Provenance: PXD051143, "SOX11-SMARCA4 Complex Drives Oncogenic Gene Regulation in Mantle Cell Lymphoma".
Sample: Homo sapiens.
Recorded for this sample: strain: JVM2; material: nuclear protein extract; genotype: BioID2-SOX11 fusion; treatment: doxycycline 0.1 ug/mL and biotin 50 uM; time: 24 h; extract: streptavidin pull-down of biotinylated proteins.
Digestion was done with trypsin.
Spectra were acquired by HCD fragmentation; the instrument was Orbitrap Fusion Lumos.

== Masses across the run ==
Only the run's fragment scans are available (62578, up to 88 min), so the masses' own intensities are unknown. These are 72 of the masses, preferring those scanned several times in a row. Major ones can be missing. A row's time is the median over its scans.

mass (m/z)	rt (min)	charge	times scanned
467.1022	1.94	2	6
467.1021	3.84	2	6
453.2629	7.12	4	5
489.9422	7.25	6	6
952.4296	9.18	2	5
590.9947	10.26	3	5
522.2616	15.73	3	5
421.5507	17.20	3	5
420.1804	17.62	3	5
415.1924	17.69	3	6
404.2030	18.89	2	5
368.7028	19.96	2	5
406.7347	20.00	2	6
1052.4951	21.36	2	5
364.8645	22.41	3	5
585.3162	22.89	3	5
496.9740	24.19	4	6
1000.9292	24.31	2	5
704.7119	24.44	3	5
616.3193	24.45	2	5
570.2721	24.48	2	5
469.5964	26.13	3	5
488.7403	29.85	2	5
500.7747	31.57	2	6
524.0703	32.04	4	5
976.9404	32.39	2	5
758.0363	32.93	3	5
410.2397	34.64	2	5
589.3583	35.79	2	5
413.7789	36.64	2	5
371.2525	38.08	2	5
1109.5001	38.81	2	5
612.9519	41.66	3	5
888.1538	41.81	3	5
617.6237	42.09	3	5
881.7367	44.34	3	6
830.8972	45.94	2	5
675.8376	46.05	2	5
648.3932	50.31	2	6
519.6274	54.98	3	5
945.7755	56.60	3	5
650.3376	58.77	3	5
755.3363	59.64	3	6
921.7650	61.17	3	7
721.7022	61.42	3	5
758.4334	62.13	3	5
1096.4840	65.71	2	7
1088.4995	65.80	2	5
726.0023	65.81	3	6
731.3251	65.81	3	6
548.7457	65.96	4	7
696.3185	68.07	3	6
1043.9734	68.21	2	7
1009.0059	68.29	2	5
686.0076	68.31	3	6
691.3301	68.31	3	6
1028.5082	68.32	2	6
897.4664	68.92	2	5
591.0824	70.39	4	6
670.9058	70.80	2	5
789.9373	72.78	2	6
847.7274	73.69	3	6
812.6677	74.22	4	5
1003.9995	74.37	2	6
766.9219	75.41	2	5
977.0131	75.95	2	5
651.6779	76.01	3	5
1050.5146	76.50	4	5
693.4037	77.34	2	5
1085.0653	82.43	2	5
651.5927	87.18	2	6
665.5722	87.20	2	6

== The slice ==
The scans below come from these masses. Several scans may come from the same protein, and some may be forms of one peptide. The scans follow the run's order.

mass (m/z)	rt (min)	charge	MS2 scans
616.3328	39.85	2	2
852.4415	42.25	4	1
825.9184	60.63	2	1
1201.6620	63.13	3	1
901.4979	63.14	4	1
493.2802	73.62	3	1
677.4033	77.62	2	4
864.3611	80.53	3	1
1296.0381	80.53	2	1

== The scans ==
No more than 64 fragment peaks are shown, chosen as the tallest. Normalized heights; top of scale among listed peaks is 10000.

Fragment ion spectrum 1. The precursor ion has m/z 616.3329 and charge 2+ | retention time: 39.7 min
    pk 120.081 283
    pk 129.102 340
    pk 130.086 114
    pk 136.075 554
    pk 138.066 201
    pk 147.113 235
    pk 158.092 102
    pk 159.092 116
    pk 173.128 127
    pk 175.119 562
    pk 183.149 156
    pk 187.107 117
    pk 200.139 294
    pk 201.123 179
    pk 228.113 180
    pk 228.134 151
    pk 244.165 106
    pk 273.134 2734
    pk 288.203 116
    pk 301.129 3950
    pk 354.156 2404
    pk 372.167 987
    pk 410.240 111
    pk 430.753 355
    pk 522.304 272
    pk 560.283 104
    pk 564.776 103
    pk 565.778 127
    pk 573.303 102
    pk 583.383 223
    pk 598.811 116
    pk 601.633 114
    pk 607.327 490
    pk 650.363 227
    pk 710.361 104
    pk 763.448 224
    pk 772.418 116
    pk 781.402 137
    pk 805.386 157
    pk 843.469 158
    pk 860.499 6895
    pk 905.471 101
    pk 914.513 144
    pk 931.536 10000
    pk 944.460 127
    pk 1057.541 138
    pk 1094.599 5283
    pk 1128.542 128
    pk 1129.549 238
Peptide: HYAPLQAYLR
Conf.: 0.99
From: E1A-binding protein p400 (EP400, Q96L91)
Interpreted peaks:
175.119	y1 +R
288.203	y2 +L
522.304	y4 +AY
650.363	y5 +Q
763.448	y6 +L
860.499	y7 +P
430.753	y7²⁺
931.536	y8 +A
1094.599	y9 +Y
301.129	b2 +HY
372.167	b3 +A
710.361	b6 +PLQ
781.402	b7 +A
944.460	b8 +Y
1057.541	b9 +L
158.092	y1-NH3
843.469	y7-NH3
914.513	y8-NH3
354.156	b3-H2O
273.134	a2
607.327	precursor-H2O²⁺
410.240	internal-APLQ
573.303	internal-PLQAY
136.075	imm. Y

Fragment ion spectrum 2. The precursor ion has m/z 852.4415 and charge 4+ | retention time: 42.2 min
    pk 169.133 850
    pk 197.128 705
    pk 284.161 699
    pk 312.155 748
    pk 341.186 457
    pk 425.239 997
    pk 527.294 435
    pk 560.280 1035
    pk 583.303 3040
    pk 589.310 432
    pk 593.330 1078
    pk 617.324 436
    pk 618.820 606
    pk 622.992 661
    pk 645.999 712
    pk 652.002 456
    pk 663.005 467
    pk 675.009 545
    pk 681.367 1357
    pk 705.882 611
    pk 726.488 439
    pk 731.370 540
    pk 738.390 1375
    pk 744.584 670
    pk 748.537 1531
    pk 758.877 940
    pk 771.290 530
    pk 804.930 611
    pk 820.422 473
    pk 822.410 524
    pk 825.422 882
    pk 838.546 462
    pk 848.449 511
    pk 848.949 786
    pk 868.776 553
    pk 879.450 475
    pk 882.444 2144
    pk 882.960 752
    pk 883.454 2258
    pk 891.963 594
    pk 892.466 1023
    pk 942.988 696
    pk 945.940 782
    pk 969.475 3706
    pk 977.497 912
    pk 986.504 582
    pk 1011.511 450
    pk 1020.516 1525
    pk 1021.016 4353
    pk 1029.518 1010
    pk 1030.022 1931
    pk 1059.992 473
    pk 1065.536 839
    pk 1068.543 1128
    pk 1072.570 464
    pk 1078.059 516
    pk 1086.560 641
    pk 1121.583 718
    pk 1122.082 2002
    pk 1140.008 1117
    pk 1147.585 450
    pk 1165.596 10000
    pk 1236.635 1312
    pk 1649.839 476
Peptide: LPVDPAPPC[+57.0215]PRPLPTSSTSSLAPVSGSGPGPSPAR
Conf.: 0.90
From: E1A-binding protein p400 (EP400, Q96L91)
Interpreted peaks:
527.294	y5
681.367	y7 +PG
341.186	y7²⁺
738.390	y8 +G
825.422	y9 +S
882.444	y10 +G
969.475	y11 +S
1068.543	y12 +V
1165.596	y13 +P
583.303	y13²⁺
1236.635	y14 +A
618.820	y14²⁺
425.239	b4
593.330	b6 +PA
705.882	b13²⁺
804.930	b15²⁺ +PT
848.449	b16²⁺ +S
891.963	b17²⁺ +S
1029.518	b20²⁺ +TSS
1121.583	b22²⁺ +LA
1147.585	y13-H2O
882.960	b17-H2O²⁺
883.454	b17-NH3²⁺
977.497	b19-NH3²⁺
1020.516	b20-H2O²⁺
1021.016	b20-NH3²⁺
169.133	internal-PV-CO
197.128	internal-PV
284.161	internal-PVS
312.155	internal-PVD
848.949	b16²⁺+i
892.466	b17²⁺+i
1030.022	b20²⁺+i

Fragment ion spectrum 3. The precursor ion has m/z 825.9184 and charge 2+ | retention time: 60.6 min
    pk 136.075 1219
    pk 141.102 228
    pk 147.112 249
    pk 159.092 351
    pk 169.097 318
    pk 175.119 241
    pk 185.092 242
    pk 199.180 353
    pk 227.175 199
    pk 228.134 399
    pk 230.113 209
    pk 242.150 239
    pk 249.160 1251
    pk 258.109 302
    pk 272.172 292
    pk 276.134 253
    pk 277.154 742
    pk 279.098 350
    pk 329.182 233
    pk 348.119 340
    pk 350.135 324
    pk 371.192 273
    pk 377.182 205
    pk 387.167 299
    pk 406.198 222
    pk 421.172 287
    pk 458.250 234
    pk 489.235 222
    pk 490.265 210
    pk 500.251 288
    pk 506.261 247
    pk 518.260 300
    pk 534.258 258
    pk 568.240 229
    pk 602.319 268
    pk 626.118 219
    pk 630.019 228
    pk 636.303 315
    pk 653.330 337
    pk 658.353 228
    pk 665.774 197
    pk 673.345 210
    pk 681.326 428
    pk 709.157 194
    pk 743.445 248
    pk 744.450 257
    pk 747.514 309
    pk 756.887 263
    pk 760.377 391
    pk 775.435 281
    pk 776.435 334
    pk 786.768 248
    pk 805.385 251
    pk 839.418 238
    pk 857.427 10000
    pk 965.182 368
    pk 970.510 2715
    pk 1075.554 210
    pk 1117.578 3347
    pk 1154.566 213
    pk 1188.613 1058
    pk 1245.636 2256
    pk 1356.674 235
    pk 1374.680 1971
Peptide: LYEGAFLPSSQWPR
Conf.: 0.99
From: E1A-binding protein p400 (EP400, Q96L91)
Interpreted peaks:
175.119	y1 +R
272.172	y2 +P
458.250	y3 +W
673.345	y5 +SQ
760.377	y6 +S
857.427	y7 +P
970.510	y8 +L
1117.578	y9 +F
1188.613	y10 +A
1245.636	y11 +G
1374.680	y12 +E
277.154	b2 +LY
406.198	b3 +E
534.258	b5 +GA
681.326	b6 +F
839.418	y7-H2O
1356.674	y12-H2O
249.160	a2
506.261	a5
653.330	a6
185.092	internal-PS
258.109	internal-EGA
276.134	internal-GAF
350.135	internal-YEG
421.172	internal-YEGA
136.075	imm. Y
159.092	imm. W

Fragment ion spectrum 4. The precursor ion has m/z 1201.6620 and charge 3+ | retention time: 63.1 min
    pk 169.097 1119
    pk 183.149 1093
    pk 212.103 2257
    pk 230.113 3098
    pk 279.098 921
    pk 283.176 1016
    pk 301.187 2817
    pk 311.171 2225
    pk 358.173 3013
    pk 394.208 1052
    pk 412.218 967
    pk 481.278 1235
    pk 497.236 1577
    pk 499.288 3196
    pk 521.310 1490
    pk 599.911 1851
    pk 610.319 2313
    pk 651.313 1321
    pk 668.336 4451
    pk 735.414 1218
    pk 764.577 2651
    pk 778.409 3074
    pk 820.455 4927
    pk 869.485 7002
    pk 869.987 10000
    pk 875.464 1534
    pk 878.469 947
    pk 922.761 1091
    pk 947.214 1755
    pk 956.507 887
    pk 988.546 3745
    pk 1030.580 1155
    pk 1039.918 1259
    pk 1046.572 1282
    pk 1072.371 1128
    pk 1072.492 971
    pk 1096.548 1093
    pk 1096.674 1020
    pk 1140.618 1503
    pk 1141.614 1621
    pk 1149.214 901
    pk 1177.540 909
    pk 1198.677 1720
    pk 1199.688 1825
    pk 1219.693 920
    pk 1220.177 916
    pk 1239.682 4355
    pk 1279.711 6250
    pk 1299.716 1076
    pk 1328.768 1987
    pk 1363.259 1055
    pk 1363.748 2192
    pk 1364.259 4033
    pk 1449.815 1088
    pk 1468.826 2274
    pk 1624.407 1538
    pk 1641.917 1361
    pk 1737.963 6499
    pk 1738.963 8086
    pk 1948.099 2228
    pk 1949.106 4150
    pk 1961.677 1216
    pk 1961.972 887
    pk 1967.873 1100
Peptide: TQQPNVPIPAPPSSQLPIPPSQPAQLALHVPTPGK
Conf.: 0.90
From: E1A-binding protein p400 (EP400, Q96L91)
Interpreted peaks:
301.187	y3 +PGK
499.288	y5 +PT
735.414	y7 +HV
1328.768	y13
1737.963	y17
869.485	y17²⁺
1948.099	y19 +PI
1363.259	y27²⁺
230.113	b2 +TQ
358.173	b3 +Q
668.336	b6 +PNV
878.469	b8 +PI
1046.572	b10 +PA
283.176	y3-H2O
481.278	y5-H2O
212.103	b2-H2O
651.313	b6-NH3
311.171	internal-PNV
497.236	internal-PPSSQ
521.310	internal-PNVPI
610.319	internal-PPSSQL
869.987	y17²⁺+i
1738.963	y17+i
1949.106	y19+i

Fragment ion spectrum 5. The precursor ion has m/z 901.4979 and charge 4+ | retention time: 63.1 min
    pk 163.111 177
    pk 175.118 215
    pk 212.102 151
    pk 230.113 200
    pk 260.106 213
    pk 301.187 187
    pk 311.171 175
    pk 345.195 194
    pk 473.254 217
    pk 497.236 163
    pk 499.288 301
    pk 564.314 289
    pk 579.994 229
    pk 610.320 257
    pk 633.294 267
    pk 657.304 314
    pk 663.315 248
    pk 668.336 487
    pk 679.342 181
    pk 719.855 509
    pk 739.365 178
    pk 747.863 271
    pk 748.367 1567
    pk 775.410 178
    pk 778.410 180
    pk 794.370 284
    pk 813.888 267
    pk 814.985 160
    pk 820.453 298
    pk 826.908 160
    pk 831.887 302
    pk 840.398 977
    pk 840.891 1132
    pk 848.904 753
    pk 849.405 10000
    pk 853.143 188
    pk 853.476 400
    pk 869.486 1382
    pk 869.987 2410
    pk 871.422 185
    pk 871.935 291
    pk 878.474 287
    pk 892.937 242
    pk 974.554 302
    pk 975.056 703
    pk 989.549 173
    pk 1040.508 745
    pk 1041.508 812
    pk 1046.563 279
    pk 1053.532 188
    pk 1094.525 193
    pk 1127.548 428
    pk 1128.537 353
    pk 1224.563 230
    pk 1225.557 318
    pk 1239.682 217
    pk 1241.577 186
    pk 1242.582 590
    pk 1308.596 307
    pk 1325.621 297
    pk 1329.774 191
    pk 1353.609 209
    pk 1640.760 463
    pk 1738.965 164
Same neutral mass as scan 4, in a different charge state and at about the same time. Shared peaks include that scan's b2, b6, b8, b10, y3, y5 and y17²⁺.
Peptide: TQQPNVPIPAPPSSQLPIPPSQPAQLALHVPTPGK
Conf.: 0.60
Alternative assignments: other [0.40]
From: E1A-binding protein p400 (EP400, Q96L91), if the peptide is right
Interpreted peaks:
301.187	y3 +PGK
499.288	y5 +PT
869.486	y17²⁺
579.994	y17³⁺
974.554	y19²⁺ +PI
853.143	y25³⁺
230.113	b2 +TQ
668.336	b6
878.474	b8 +PI
1046.563	b10 +PA
212.102	b2-H2O
748.367	b7-NH3
853.476	y25³⁺+i
869.987	y17²⁺+i

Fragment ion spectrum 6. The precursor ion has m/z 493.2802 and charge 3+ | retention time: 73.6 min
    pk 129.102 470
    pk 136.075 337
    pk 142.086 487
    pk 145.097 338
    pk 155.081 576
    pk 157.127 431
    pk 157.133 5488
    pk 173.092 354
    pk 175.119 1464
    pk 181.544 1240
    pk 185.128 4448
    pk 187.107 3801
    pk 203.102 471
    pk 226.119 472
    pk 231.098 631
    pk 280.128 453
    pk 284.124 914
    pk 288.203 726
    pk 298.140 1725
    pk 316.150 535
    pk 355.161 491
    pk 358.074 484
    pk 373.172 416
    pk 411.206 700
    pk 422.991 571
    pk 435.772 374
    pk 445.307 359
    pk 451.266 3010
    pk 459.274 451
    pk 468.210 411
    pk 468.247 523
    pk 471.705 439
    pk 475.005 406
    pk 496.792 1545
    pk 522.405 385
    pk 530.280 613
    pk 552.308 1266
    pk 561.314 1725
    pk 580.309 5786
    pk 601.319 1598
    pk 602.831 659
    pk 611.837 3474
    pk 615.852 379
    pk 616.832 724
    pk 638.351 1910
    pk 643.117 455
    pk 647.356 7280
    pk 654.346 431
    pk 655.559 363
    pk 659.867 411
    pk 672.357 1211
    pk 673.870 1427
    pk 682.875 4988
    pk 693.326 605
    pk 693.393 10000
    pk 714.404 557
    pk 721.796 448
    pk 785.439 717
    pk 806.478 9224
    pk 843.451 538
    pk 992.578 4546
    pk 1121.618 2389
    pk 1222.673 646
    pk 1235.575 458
Peptide: LAATEK[+58.0055]LLEYLR
Conf.: 0.75
Alternative assignments: other [0.25]
From: Myb-binding protein 1A (MYBBP1A, Q9BQG0), if the peptide is right
Interpreted peaks:
175.119	y1 +R
288.203	y2 +L
451.266	y3 +Y
580.309	y4 +E
693.393	y5 +L
806.478	y6 +L
992.578	y7 +K[+58.0055]
496.792	y7²⁺
1121.618	y8 +E
561.314	y8²⁺
1222.673	y9 +T
611.837	y9²⁺
647.356	y10²⁺ +A
682.875	y11²⁺ +A
185.128	b2 +LA
672.357	b6
785.439	b7 +L
552.308	y8-H2O²⁺
602.831	y9-H2O²⁺
638.351	y10-H2O²⁺
673.870	y11-H2O²⁺
468.247	b5-H2O
654.346	b6-H2O
157.133	a2
145.097	internal-AT-CO
155.081	internal-AT-H2O
173.092	internal-AT
203.102	internal-TE-CO
231.098	internal-TE
298.140	internal-EK[+58.0055]-H2O
316.150	internal-EK[+58.0055]
373.172	internal-AATE
530.280	internal-TEK[+58.0055]L
136.075	imm. Y

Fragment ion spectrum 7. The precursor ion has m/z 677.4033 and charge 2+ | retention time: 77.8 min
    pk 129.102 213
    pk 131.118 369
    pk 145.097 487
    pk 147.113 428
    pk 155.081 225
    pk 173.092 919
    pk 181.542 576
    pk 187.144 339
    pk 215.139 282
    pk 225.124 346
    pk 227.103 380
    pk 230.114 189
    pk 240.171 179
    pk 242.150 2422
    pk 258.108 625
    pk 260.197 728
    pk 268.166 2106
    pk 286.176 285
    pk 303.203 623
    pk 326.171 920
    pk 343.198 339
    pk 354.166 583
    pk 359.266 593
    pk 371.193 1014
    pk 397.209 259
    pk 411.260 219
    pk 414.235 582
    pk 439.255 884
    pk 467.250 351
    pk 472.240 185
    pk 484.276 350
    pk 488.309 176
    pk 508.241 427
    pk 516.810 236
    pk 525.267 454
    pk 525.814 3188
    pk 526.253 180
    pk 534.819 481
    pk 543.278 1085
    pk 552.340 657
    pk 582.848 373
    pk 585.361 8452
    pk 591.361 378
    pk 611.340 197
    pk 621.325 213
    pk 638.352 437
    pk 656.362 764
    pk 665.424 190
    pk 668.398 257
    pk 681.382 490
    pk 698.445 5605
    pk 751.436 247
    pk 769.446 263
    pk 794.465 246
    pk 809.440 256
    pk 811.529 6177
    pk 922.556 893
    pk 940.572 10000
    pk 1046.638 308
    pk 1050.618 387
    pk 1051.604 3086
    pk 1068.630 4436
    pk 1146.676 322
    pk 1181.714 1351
Peptide: ATLQEILPEVLK
Conf.: 0.99
From: Myb-binding protein 1A (MYBBP1A, Q9BQG0)
Interpreted peaks:
147.113	y1 +K
260.197	y2 +L
359.266	y3 +V
488.309	y4 +E
585.361	y5 +P
698.445	y6 +L
811.529	y7 +I
940.572	y8 +E
1068.630	y9 +Q
534.819	y9²⁺
1181.714	y10 +L
591.361	y10²⁺
173.092	b2 +AT
286.176	b3 +L
414.235	b4 +Q
543.278	b5 +E
656.362	b6 +I
769.446	b7 +L
129.102	y1-H2O
922.556	y8-H2O
1050.618	y9-H2O
1051.604	y9-NH3
525.814	y9-H2O²⁺
582.848	y10-NH3²⁺
155.081	b2-H2O
268.166	b3-H2O
397.209	b4-NH3
525.267	b5-H2O
526.253	b5-NH3
638.352	b6-H2O
751.436	b7-H2O
145.097	a2
668.398	precursor-H2O²⁺
187.144	internal-TL-CO
215.139	internal-TL
227.103	internal-PE
230.114	internal-QE-CO
242.150	internal-LQ
258.108	internal-QE
326.171	internal-PEV
343.198	internal-TLQ
371.193	internal-LQE
439.255	internal-LPEV
472.240	internal-TLQE
484.276	internal-LQEI

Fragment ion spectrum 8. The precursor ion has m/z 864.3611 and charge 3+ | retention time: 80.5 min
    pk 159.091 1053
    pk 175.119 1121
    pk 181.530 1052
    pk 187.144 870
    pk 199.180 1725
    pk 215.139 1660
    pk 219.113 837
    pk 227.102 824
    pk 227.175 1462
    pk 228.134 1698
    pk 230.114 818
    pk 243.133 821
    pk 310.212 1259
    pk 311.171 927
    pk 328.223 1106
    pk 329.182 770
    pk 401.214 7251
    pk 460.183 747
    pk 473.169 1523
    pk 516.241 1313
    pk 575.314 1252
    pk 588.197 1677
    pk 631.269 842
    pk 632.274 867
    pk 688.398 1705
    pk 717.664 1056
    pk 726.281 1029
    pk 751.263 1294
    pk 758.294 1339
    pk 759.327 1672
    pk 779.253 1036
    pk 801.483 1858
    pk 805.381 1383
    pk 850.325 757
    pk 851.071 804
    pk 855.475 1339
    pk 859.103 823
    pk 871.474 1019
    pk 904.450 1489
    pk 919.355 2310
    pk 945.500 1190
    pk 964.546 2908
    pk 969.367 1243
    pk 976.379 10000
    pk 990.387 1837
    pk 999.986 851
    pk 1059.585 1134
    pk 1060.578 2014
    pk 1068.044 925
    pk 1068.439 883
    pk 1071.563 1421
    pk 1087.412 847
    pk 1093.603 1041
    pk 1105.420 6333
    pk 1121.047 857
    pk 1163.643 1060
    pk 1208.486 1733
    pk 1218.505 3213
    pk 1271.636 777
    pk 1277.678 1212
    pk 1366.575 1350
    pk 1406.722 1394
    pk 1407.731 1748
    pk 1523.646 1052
Peptide: FAPEMDDYVGTFLEGC[+57.0215]QDDPER
Conf.: 0.99
From: Myb-binding protein 1A (MYBBP1A, Q9BQG0)
Interpreted peaks:
175.119	y1 +R
401.214	y3 +PE
516.241	y4 +D
631.269	y5 +D
759.327	y6 +Q
919.355	y7 +C[+57.0215]
460.183	y7²⁺
976.379	y8 +G
1105.420	y9 +E
1218.505	y10 +L
1523.646	y13 +GTF
219.113	b2 +FA
969.367	b8
1068.439	b9 +V
1087.412	y9-H2O
1208.486	b11-H2O
215.139	internal-LE-CO
227.102	internal-PE
243.133	internal-LE
473.169	internal-PEMD
588.197	internal-PEMDD
751.263	internal-PEMDDY

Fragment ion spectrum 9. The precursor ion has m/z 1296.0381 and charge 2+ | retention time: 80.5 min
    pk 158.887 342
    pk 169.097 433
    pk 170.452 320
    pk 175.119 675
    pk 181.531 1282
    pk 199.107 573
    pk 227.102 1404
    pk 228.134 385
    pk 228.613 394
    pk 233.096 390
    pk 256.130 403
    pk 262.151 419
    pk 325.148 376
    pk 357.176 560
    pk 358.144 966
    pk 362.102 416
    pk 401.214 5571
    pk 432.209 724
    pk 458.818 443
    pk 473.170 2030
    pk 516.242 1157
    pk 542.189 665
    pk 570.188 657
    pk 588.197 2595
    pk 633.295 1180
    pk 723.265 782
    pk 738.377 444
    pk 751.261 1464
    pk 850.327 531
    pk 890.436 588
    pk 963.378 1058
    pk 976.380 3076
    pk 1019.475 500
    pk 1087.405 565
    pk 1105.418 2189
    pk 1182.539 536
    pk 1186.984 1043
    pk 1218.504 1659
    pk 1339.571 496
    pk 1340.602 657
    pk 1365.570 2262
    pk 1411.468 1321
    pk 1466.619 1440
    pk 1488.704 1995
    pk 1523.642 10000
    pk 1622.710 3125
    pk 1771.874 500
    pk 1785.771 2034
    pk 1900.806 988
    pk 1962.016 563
Same neutral mass as scan 8, at another charge and at about the same time. Shared peaks include that scan's y1, y3, y4, y8, y9, y10 and y13.
Peptide: FAPEMDDYVGTFLEGC[+57.0215]QDDPER
Conf.: 0.99
From: Myb-binding protein 1A (MYBBP1A, Q9BQG0)
Interpreted peaks:
175.119	y1 +R
401.214	y3 +PE
516.242	y4 +D
976.380	y8
1105.418	y9 +E
1218.504	y10 +L
1365.570	y11 +F
1466.619	y12 +T
1523.642	y13 +G
1622.710	y14 +V
1785.771	y15 +Y
1900.806	y16 +D
1186.984	y20²⁺
1087.405	y9-H2O
169.097	internal-AP
199.107	internal-PE-CO
227.102	internal-PE
358.144	internal-PEM
362.102	internal-MDD
473.170	internal-PEMD
588.197	internal-PEMDD
751.261	internal-PEMDDY

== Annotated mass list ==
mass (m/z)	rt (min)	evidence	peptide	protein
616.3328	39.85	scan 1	HYAPLQAYLR	EP400
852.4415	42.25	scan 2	LPVDPAPPC[+57.0215]PRPLPTSSTSSLAPVSGSGPGPSPAR	EP400
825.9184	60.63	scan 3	LYEGAFLPSSQWPR	EP400
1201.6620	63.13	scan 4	TQQPNVPIPAPPSSQLPIPPSQPAQLALHVPTPGK	EP400
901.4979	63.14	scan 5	TQQPNVPIPAPPSSQLPIPPSQPAQLALHVPTPGK (uncertain)	EP400, if the peptide is right
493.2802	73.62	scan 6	LAATEK[+58.0055]LLEYLR (uncertain)	MYBBP1A, if the peptide is right
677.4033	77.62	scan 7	ATLQEILPEVLK	MYBBP1A
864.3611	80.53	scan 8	FAPEMDDYVGTFLEGC[+57.0215]QDDPER	MYBBP1A
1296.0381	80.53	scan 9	FAPEMDDYVGTFLEGC[+57.0215]QDDPER	MYBBP1A

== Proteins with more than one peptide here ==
- Scans 1, 2, 3 and 4: 4 peptides of E1A-binding protein p400 (EP400, Q96L91). These scans cover residues 410-419, 632-666, 686-720 and 989-1002 of its 3159 residues. Scan 5 may belong here too.
- Scans 7, 8 and 9: 2 peptides of Myb-binding protein 1A (MYBBP1A, Q9BQG0). These scans cover residues 191-202 and 348-369 of its 1328 residues. Scan 6 may belong here too.